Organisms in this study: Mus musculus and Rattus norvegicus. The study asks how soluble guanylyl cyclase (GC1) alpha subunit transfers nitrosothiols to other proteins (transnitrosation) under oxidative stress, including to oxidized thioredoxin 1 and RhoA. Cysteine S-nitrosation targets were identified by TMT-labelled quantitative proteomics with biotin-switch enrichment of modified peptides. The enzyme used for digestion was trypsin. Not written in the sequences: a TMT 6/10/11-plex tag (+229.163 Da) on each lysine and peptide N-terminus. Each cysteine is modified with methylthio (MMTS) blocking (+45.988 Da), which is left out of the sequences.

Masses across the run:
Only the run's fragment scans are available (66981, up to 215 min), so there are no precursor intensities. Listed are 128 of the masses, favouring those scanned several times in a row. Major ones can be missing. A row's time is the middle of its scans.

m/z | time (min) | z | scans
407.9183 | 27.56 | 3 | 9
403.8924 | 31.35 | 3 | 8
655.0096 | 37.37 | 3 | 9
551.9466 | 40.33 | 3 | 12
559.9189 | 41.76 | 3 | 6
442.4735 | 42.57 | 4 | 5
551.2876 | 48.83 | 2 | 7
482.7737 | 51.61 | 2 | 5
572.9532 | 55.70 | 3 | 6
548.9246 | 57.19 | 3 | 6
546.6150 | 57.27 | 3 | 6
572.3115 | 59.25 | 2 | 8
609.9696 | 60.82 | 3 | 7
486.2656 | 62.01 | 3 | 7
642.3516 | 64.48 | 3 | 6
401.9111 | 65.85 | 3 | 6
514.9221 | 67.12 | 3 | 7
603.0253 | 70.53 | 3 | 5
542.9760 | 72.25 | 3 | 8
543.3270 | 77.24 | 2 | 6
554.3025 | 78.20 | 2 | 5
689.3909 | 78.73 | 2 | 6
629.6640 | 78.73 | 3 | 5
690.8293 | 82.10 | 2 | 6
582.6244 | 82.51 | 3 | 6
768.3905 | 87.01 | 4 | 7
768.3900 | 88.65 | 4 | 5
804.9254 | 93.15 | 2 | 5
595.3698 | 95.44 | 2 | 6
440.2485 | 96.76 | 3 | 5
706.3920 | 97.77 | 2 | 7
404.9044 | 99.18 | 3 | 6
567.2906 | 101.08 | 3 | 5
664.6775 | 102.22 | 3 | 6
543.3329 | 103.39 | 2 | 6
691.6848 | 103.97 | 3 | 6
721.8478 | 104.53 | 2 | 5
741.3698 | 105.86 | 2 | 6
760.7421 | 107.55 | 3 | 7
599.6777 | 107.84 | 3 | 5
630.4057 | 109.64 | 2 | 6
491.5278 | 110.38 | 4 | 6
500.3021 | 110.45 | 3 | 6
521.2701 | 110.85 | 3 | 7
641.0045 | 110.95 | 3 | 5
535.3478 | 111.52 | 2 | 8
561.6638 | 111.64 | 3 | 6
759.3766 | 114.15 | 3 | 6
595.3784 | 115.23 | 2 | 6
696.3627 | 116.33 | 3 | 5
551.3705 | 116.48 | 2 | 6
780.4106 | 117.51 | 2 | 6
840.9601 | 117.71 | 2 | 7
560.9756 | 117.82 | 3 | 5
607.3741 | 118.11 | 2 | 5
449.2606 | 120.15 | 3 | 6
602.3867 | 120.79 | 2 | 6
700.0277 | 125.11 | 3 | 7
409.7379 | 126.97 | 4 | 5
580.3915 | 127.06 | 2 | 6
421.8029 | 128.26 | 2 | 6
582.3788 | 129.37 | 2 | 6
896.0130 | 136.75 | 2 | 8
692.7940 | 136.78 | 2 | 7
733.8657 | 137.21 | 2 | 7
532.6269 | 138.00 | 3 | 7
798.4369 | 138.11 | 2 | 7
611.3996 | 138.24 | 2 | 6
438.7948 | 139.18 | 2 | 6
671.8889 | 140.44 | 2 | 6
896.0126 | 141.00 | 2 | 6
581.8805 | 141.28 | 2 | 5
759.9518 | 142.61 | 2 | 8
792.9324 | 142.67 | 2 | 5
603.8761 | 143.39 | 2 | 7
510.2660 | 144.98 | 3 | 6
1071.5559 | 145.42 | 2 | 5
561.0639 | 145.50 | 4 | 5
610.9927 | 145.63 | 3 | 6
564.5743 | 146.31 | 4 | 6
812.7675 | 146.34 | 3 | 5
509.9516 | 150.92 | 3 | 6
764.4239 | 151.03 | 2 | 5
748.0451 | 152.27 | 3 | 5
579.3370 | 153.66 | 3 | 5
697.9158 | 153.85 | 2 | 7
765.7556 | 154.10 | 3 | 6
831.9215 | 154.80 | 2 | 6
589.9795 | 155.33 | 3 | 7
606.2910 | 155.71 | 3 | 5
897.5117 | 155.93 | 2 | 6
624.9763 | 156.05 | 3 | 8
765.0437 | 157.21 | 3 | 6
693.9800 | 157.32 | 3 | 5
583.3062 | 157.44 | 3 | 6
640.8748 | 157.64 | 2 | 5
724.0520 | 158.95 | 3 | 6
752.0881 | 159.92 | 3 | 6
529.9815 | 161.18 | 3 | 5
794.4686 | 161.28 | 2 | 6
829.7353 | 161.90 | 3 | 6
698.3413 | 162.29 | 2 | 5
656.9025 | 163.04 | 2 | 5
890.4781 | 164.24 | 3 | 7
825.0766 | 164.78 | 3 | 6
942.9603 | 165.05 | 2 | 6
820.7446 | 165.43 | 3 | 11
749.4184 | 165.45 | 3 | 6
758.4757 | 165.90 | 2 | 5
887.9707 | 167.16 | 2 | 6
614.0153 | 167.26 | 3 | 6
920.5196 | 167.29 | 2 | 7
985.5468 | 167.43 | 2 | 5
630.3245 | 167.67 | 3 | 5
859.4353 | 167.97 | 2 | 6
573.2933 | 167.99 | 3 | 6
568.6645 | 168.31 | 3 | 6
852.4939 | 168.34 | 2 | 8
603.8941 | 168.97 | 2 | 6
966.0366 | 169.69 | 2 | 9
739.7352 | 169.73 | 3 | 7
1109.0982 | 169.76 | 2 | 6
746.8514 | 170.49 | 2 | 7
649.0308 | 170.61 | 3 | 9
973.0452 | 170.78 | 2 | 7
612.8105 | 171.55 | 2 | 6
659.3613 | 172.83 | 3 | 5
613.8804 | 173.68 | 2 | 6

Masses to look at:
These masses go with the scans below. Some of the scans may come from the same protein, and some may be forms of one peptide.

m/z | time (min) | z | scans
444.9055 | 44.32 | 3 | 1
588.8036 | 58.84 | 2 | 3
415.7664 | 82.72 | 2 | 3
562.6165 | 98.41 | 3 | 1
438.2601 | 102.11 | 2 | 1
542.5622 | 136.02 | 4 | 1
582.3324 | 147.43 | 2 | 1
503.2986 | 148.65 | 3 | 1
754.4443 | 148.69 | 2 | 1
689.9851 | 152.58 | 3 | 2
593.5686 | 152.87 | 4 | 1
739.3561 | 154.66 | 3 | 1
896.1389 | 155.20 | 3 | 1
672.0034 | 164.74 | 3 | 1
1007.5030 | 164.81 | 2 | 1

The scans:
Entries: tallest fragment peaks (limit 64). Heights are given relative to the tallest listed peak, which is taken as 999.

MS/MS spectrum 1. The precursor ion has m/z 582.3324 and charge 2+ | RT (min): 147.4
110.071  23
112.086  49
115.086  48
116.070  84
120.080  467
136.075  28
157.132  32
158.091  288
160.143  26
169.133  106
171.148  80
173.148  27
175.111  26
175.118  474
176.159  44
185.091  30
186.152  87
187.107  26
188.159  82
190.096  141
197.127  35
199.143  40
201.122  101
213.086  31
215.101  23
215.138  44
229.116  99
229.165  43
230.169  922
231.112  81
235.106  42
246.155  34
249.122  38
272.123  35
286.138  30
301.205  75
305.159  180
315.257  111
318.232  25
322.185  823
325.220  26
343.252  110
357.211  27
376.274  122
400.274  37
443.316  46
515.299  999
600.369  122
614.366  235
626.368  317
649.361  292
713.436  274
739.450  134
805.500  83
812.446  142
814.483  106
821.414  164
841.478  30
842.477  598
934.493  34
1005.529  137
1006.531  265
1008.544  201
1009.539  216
Peptide: IGDVVEFR, almost certain
Annotated peaks:
- imm. R-17, 112.086
- imm. F, 120.080
- y(1)-17, 158.091
- internal-VV-28, 171.148
- y(1), 175.118
- internal-DV-28, 187.107
- internal-VV, 199.143
- internal-VE-28, 201.122
- internal-DV, 215.101
- internal-VE, 229.116
- cleaved tag, 230.169
- internal-GDV, 272.123
- y(2)-17, 305.159
- a(1), 315.257
- y(2), 322.185
- b(1), 343.252
- b(2), 400.274
- b(3), 515.299
- b(4), 614.366
- y(5), 649.361
- b(5), 713.436
- a(6), 814.483
- y(7), 821.414
- b(6), 842.477

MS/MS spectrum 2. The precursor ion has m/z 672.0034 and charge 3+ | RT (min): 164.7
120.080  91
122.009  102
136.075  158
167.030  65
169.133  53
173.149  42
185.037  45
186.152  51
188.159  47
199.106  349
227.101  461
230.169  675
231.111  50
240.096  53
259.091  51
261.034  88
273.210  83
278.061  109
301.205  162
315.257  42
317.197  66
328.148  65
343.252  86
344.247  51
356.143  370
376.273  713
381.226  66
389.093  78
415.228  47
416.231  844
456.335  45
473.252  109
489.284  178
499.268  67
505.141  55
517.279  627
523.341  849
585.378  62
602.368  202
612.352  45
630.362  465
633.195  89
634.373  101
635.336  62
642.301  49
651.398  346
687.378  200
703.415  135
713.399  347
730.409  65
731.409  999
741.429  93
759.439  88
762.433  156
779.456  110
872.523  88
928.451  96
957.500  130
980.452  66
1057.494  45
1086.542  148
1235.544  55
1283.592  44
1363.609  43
Peptide: ADTLTPEECQQFK, almost certain
Annotated peaks:
- imm. F, 120.080
- internal-TP, 199.106
- internal-PE, 227.101
- cleaved tag, 230.169
- internal-EE, 259.091
- a(1), 273.210
- internal-CQ, 278.061
- b(1), 301.205
- internal-TPE, 328.148
- internal-PEE, 356.143
- y(1), 376.273
- b(2), 416.231
- a(3), 489.284
- b(3)-18, 499.268
- internal-PEEC, 505.141
- b(3), 517.279
- y(2), 523.341
- a(4), 602.368
- b(4)-18, 612.352
- b(4), 630.362
- internal-PEECQ, 633.195
- y(3)-17, 634.373
- y(8)^2, 642.301
- y(3), 651.398
- a(5), 703.415
- b(5)-18, 713.399
- b(5), 731.409
- y(4)-17, 762.433
- y(4), 779.456
- y(5), 928.451
- b(7), 957.500
- y(6), 1057.494
- b(8), 1086.542
- b(9), 1235.544
- y(8), 1283.592
- b(10), 1363.609

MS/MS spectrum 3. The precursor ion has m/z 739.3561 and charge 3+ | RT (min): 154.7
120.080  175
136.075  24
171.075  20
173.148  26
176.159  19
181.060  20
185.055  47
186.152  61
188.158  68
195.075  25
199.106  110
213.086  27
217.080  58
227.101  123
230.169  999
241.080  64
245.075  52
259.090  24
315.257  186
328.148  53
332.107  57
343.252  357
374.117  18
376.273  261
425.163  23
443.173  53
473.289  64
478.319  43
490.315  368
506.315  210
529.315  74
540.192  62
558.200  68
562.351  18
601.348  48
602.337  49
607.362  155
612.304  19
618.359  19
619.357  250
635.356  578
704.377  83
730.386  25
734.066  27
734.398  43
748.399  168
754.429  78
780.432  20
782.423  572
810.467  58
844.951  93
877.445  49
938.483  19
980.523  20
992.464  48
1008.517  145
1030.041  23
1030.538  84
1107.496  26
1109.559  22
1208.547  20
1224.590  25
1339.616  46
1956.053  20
Peptide: IYEFPETDDEEENK, almost certain
Annotated peaks:
- imm. F, 120.080
- imm. Y, 136.075
- internal-PE-28, 199.106
- internal-TD, 217.080
- internal-PE, 227.101
- cleaved tag, 230.169
- internal-EE-18, 241.080
- internal-DE, 245.075
- internal-EE, 259.090
- a(1), 315.257
- internal-PET, 328.148
- internal-TDD, 332.107
- b(1), 343.252
- internal-DEE, 374.117
- y(1), 376.273
- internal-PETD, 443.173
- y(2)-17, 473.289
- a(2), 478.319
- y(2), 490.315
- b(2), 506.315
- internal-PETDD, 558.200
- y(3)-18, 601.348
- y(3)-17, 602.337
- a(3), 607.362
- y(3), 619.357
- b(3), 635.356
- y(4)-18, 730.386
- y(4), 748.399
- a(4), 754.429
- b(4), 782.423
- y(5), 877.445
- a(6), 980.523
- y(6), 992.464
- b(6), 1008.517
- y(7), 1107.496
- b(7), 1109.559
- y(8), 1208.547
- b(8), 1224.590
- b(9), 1339.616

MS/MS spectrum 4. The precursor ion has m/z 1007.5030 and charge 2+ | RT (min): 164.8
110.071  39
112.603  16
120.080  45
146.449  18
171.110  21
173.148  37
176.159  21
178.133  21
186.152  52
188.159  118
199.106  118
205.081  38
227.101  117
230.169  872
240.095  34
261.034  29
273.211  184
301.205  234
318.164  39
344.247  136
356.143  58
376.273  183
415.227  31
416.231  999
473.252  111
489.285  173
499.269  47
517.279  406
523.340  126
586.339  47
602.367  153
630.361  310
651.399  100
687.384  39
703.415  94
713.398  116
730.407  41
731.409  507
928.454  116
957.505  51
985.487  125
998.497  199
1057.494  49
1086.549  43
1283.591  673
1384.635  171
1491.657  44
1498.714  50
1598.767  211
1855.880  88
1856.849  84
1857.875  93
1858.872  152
Same neutral mass as scan 2, at another charge and at about the same time. Shared peaks include that scan's b(7), b(8), y(1), y(2), y(3), y(5), y(6) and y(8).
Peptide: ADTLTPEECQQFK, almost certain
Annotated peaks:
- imm. F, 120.080
- internal-TP-28, 171.110
- internal-TP, 199.106
- internal-PE, 227.101
- cleaved tag, 230.169
- a(1), 273.211
- b(1), 301.205
- internal-PEE, 356.143
- y(1), 376.273
- b(2), 416.231
- a(3), 489.285
- b(3)-18, 499.269
- b(3), 517.279
- y(2), 523.340
- a(4), 602.367
- b(4), 630.361
- y(3), 651.399
- a(5), 703.415
- b(5)-18, 713.398
- b(5), 731.409
- y(5), 928.454
- b(7), 957.505
- precursor-18^2, 998.497
- y(6), 1057.494
- b(8), 1086.549
- y(8), 1283.591
- y(9), 1384.635
- b(11), 1491.657
- y(11), 1598.767

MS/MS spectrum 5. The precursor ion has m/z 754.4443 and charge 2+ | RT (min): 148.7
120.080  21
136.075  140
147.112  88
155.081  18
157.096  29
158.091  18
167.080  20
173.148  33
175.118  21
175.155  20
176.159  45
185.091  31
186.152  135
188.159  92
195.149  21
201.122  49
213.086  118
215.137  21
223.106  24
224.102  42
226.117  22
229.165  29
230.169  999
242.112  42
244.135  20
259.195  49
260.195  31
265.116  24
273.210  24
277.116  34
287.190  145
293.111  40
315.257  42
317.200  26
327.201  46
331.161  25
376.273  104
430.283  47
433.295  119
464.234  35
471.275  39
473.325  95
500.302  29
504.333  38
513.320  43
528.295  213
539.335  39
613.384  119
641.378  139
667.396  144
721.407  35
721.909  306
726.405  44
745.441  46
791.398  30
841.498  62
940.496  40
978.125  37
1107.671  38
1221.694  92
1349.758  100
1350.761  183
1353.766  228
Peptide: GPSGLLSYAGK, almost certain
Annotated peaks:
- imm. Y, 136.075
- internal-PSG-18, 224.102
- cleaved tag, 230.169
- internal-PSG, 242.112
- a(1), 259.195
- b(1), 287.190
- y(1), 376.273
- y(2), 433.295
- b(3), 471.275
- a(4), 500.302
- y(3), 504.333
- b(4), 528.295
- a(5), 613.384
- b(5), 641.378
- y(4), 667.396
- precursor-18^2, 745.441
- b(7), 841.498
- y(10), 1221.694

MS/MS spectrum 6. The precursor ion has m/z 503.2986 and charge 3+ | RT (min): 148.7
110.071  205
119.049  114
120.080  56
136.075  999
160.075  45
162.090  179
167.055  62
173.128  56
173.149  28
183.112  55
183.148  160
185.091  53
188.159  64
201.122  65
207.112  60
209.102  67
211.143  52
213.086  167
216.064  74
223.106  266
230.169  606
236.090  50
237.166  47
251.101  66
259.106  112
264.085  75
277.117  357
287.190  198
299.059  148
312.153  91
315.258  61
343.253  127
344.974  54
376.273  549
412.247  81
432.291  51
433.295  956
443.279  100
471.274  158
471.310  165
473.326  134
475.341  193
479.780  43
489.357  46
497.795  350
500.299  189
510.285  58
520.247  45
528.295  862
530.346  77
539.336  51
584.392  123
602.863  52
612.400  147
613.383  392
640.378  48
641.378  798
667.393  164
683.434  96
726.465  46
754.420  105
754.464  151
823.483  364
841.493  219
Same neutral mass as scan 5, at another charge and at about the same time. Recurring here: scan 5's b(1), b(3), b(4), b(5), b(7), y(1), y(2) and y(4).
Peptide: GPSGLLSYAGK, almost certain
Annotated peaks:
- imm. Y, 136.075
- internal-LS-28, 173.128
- internal-LS-18, 183.112
- internal-PS, 185.091
- internal-LS, 201.122
- internal-SY-28, 223.106
- cleaved tag, 230.169
- internal-SY, 251.101
- b(1), 287.190
- y(1), 376.273
- y(2), 433.295
- a(3), 443.279
- b(3), 471.274
- a(4), 500.299
- b(4)-18, 510.285
- b(4), 528.295
- a(5), 613.383
- b(5), 641.378
- y(4), 667.393
- a(6), 726.465
- y(5), 754.420
- b(6), 754.464
- b(7)-18, 823.483
- b(7), 841.493

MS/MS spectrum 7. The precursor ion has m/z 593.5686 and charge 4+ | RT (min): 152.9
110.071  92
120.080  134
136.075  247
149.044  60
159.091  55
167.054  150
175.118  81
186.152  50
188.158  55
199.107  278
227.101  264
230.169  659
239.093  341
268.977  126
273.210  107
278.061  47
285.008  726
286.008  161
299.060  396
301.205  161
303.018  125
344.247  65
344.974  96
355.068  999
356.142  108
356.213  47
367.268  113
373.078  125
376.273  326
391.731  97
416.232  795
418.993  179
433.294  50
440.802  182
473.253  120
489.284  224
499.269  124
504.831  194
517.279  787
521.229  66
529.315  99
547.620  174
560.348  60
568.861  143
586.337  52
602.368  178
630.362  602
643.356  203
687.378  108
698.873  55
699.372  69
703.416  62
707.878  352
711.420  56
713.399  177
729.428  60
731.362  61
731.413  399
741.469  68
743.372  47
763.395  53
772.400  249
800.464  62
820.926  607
Against scan 4, this peptide measures about 357.25 Da heavier. Recurring here: scan 4's b(1), b(2), b(3), b(4), b(5) and y(1).
Peptide: ADTLTPEECQQFKK, almost certain
Annotated peaks:
- imm. F, 120.080
- internal-TP, 199.107
- internal-PE, 227.101
- cleaved tag, 230.169
- a(1), 273.210
- internal-CQ, 278.061
- b(1), 301.205
- internal-PEE, 356.142
- y(2)^2, 367.268
- y(1), 376.273
- b(2), 416.232
- y(3)^2, 440.802
- a(3), 489.284
- b(3)-18, 499.269
- y(4)^2, 504.831
- b(3), 517.279
- y(9)^3, 547.620
- y(5)-17^2, 560.348
- y(5)^2, 568.861
- a(4), 602.368
- b(4), 630.362
- y(6)^2, 643.356
- y(7)-18^2, 698.873
- y(7)-17^2, 699.372
- a(5), 703.416
- y(7)^2, 707.878
- b(5)-18, 713.399
- b(5), 731.413
- y(8)-18^2, 763.395
- y(8)^2, 772.400
- y(9)^2, 820.926
Further peaks fit a co-eluting peptide: GLEVTAYSPLGSSDR, 3+, precursor 594.31. Ions: y(1) 175.118, y(5) 521.229, b(3) 529.315, b(5) 729.428, y(7) 731.362, b(6) 800.464

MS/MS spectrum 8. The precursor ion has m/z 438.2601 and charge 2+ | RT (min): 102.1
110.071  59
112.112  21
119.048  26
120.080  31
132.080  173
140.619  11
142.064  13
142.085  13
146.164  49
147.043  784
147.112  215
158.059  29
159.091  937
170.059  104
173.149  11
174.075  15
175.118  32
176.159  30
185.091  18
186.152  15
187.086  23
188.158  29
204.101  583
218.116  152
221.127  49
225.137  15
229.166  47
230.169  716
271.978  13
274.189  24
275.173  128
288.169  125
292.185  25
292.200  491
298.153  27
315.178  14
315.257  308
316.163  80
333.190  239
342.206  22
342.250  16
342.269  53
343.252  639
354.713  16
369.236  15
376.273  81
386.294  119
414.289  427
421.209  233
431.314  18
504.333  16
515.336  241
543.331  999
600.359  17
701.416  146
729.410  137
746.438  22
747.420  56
Peptide: no confident match

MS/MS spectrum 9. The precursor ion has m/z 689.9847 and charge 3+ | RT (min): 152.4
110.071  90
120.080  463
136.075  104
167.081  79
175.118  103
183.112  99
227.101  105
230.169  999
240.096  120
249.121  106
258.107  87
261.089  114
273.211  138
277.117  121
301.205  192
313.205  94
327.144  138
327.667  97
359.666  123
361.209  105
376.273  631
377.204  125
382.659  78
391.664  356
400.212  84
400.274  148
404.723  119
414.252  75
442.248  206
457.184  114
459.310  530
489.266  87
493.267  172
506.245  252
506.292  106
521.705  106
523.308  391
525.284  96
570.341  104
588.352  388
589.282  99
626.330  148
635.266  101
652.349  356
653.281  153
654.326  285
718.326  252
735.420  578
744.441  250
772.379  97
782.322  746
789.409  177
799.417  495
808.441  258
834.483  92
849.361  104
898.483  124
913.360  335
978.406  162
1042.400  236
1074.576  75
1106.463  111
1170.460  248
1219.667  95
Peptide: MEM(diox)EMEQVFEM(ox)K, more likely than not; M(diox)EMEMEQVFEM(ox)K, less likely
The doubt is over which residue is modified.
Annotated peaks under the best match:
- imm. F, 120.080
- cleaved tag, 230.169
- b(1), 361.209
- y(1), 376.273
- y(4)^2, 400.212
- y(2)-64, 459.310
- y(2), 523.308
- y(3)-64, 588.352
- b(3)-18, 635.266
- y(3), 652.349
- b(3), 653.281
- y(4)-64, 735.420
- b(4), 782.322
- y(4), 799.417
- y(5)-64, 834.483
- y(5), 898.483
- b(5), 913.360
- b(6), 1042.400
- b(7), 1170.460

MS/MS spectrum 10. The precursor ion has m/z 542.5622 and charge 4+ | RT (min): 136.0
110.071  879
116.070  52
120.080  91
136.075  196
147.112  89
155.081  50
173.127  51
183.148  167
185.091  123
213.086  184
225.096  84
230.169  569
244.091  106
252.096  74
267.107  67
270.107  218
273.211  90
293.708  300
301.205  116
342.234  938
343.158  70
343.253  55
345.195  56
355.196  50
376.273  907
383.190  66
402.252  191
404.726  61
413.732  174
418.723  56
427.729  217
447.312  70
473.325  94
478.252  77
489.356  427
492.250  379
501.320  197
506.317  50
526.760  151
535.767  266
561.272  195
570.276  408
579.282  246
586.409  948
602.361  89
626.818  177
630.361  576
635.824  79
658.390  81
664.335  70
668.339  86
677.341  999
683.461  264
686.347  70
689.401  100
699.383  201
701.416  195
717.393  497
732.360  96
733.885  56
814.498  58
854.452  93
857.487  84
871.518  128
Peptide: ATVESHESSLTLPPIK, almost certain
Annotated peaks:
- imm. H, 110.071
- internal-SH, 225.096
- cleaved tag, 230.169
- internal-HE, 267.107
- a(1), 273.211
- y(3)^2, 293.708
- b(1), 301.205
- y(4)^2, 342.234
- y(1), 376.273
- b(2), 402.252
- b(6)-18^2, 418.723
- b(6)^2, 427.729
- a(3), 473.325
- y(2), 489.356
- b(7)^2, 492.250
- b(3), 501.320
- b(8)-18^2, 526.760
- b(8)^2, 535.767
- b(9)-18^2, 570.276
- b(9)^2, 579.282
- y(3), 586.409
- b(10)-18^2, 626.818
- b(4), 630.361
- b(10)^2, 635.824
- b(11)-18^2, 677.341
- y(4), 683.461
- b(11)^2, 686.347
- a(5), 689.401
- b(5)-18, 699.383
- b(5), 717.393
- b(12)-18^2, 733.885
- b(6), 854.452

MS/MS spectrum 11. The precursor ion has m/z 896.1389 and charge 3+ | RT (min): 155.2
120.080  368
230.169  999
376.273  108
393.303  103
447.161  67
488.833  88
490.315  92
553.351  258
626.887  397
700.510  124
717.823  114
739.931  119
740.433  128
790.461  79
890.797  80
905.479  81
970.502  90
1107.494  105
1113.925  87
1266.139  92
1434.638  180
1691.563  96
Compared with scan 3, this peptide measures about 470.35 Da heavier. Recurring here: scan 3's y(1), y(2) and y(7).
Peptide: IKIYEFPETDDEEENK, almost certain
Annotated peaks:
- imm. F, 120.080
- cleaved tag, 230.169
- y(1), 376.273
- b(4)^2, 488.833
- y(2), 490.315
- b(5)^2, 553.351
- b(6)^2, 626.887
- b(2), 700.510
- y(10)^2, 717.823
- b(8)^2, 739.931
- b(8)^2 iso1, 740.433
- b(9)^2, 790.461
- b(11)^2, 905.479
- y(7), 1107.494
- y(10), 1434.638

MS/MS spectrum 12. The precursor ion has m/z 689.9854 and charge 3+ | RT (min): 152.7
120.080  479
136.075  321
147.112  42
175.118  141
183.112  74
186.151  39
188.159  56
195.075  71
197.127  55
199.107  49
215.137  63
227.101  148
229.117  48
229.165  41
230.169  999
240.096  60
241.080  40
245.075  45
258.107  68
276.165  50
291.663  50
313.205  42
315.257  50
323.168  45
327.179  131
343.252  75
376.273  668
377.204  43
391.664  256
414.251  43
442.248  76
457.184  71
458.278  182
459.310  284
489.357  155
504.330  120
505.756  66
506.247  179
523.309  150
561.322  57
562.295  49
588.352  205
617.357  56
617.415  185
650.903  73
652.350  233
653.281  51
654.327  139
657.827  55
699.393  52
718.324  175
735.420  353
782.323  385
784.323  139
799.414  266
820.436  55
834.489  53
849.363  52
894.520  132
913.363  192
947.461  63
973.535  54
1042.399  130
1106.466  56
Peptide: M(diox)EMEMEQVFEM(ox)K, more likely than not; MEM(diox)EMEQVFEM(ox)K, less likely
The doubt is over which residue is modified.
Annotated peaks under the best match:
- imm. F, 120.080
- cleaved tag, 230.169
- y(1), 376.273
- y(2)-64, 459.310
- y(2), 523.309
- y(3)-64, 588.352
- y(3), 652.350
- b(3), 653.281
- y(4)-64, 735.420
- b(4), 782.323
- y(4), 799.414
- y(5)-64, 834.489
- b(5), 913.363
- b(6), 1042.399

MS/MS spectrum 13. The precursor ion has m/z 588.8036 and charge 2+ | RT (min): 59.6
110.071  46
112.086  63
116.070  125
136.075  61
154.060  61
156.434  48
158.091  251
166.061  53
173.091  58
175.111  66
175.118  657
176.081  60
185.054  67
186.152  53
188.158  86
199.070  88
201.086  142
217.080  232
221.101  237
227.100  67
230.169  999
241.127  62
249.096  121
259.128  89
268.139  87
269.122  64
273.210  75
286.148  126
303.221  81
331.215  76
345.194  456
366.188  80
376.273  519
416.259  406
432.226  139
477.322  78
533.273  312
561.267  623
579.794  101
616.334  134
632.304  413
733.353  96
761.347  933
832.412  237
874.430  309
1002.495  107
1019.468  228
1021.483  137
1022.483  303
Peptide: DSEAELQR, almost certain
Annotated peaks:
- imm. R-17, 112.086
- y(1)-17, 158.091
- internal-EA-28, 173.091
- y(1), 175.118
- internal-SE-18, 199.070
- internal-EA, 201.086
- internal-SE, 217.080
- cleaved tag, 230.169
- y(2)-17, 286.148
- b(1), 345.194
- y(3), 416.259
- b(2), 432.226
- a(3), 533.273
- b(3), 561.267
- precursor-18^2, 579.794
- y(5), 616.334
- b(4), 632.304
- a(5), 733.353
- b(5), 761.347
- y(7), 832.412
- b(6), 874.430
- b(7), 1002.495

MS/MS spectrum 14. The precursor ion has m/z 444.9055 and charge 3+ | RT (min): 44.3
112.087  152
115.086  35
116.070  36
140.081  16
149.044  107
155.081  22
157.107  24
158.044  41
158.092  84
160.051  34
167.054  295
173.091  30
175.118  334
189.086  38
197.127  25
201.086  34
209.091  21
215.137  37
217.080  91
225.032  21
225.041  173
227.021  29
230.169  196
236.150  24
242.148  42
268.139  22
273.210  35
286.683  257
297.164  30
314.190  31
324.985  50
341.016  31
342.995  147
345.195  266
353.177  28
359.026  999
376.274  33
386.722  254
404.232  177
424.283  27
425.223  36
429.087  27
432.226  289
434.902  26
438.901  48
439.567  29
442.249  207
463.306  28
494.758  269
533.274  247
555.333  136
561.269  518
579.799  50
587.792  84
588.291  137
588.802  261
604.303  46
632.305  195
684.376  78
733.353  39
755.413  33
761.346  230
Relative to scan 13, this peptide measures about 156.10 Da heavier. Recurring here: that scan's b(1), b(2), b(3), b(4), b(5) and y(1).
Peptide: DSEAELQRR, almost certain
Annotated peaks:
- imm. R-17, 112.087
- y(1)-18, 157.107
- y(1)-17, 158.092
- internal-EA-28, 173.091
- y(1), 175.118
- internal-SE-28, 189.086
- internal-EA, 201.086
- internal-SE, 217.080
- cleaved tag, 230.169
- internal-LQ, 242.148
- y(4)^2, 286.683
- y(2)-17, 314.190
- b(1), 345.195
- y(6)^2, 386.722
- a(2), 404.232
- b(2), 432.226
- precursor-18^3, 438.901
- y(3)-17, 442.249
- y(8)^2, 494.758
- a(3), 533.274
- y(4)-17, 555.333
- b(3), 561.269
- b(8)^2, 579.799
- b(4), 632.305
- y(5)-17, 684.376
- a(5), 733.353
- y(6)-17, 755.413
- b(5), 761.346

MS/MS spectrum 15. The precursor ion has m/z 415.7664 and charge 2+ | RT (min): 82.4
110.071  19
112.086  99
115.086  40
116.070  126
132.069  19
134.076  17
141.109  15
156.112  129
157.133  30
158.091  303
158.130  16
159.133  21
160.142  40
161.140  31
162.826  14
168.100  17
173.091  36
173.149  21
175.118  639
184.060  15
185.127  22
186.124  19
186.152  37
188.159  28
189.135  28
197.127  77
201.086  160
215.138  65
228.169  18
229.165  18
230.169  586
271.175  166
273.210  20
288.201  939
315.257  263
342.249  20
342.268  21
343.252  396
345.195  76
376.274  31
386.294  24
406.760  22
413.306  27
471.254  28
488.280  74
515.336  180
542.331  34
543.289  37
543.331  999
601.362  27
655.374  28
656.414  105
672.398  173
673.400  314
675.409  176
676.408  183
Peptide: no peptide assigned

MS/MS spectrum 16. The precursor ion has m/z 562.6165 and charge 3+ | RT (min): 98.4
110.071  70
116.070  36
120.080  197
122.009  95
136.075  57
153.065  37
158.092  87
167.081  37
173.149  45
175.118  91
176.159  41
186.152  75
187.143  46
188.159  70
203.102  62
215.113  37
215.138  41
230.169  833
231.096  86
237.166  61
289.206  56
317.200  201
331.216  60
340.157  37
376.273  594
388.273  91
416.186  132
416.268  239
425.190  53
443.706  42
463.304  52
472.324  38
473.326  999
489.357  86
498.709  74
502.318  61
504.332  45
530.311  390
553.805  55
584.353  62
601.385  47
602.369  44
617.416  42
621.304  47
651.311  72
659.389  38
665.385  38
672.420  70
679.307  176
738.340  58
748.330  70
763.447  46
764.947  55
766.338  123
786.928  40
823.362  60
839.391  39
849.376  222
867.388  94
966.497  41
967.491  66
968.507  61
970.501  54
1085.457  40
Peptide: SVNCSTM(ox)AQPK, almost certain
Annotated peaks:
- cleaved tag, 230.169
- y(2)^2, 237.166
- a(1), 289.206
- b(1), 317.200
- y(1), 376.273
- a(2), 388.273
- b(2), 416.268
- y(2), 473.326
- a(3), 502.318
- b(3), 530.311
- y(3)-17, 584.353
- y(3), 601.385
- a(4), 651.311
- y(4), 672.420
- b(4), 679.307
- a(5), 738.340
- b(5)-18, 748.330
- b(5), 766.338
- a(6), 839.391
- b(6)-18, 849.376
- b(6), 867.388
- b(8), 1085.457

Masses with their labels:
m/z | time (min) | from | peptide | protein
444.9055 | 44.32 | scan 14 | DSEAELQRR | Septin7
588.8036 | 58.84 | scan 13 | DSEAELQR | Septin7
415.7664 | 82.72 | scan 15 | unknown | -
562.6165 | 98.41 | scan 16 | SVNCSTM(ox)AQPK | Septin7
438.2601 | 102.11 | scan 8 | unknown | -
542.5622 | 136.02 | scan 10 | ATVESHESSLTLPPIK | Pdk2
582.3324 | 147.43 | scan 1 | IGDVVEFR | Cyb5r1
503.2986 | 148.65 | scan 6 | GPSGLLSYAGK | Cyb5r1
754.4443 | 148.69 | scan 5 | GPSGLLSYAGK | Cyb5r1
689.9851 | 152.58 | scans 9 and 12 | MEM(diox)EMEQVFEM(ox)K (site uncertain) | Septin7
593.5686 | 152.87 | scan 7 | ADTLTPEECQQFKK | Septin7
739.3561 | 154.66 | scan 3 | IYEFPETDDEEENK | Septin7
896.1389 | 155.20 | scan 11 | IKIYEFPETDDEEENK | Septin7
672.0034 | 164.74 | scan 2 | ADTLTPEECQQFK | Septin7
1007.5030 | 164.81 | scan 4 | ADTLTPEECQQFK | Septin7

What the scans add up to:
- Scans 1, 5 and 6: 2 peptides of NADH-cytochrome b5 reductase 1 (Cyb5r1, Q5EB81, Rattus norvegicus). These scans cover residues 140-158 of its 305 residues.
- Scans 2, 3, 4, 7, 9, 11, 12, 13, 14 and 16: 8 peptides of Septin-7 (Septin7, Q9WVC0, Rattus norvegicus). These scans cover residues 14-24, 195-208, 219-234, 352-363 and 373-381 of its 436 residues.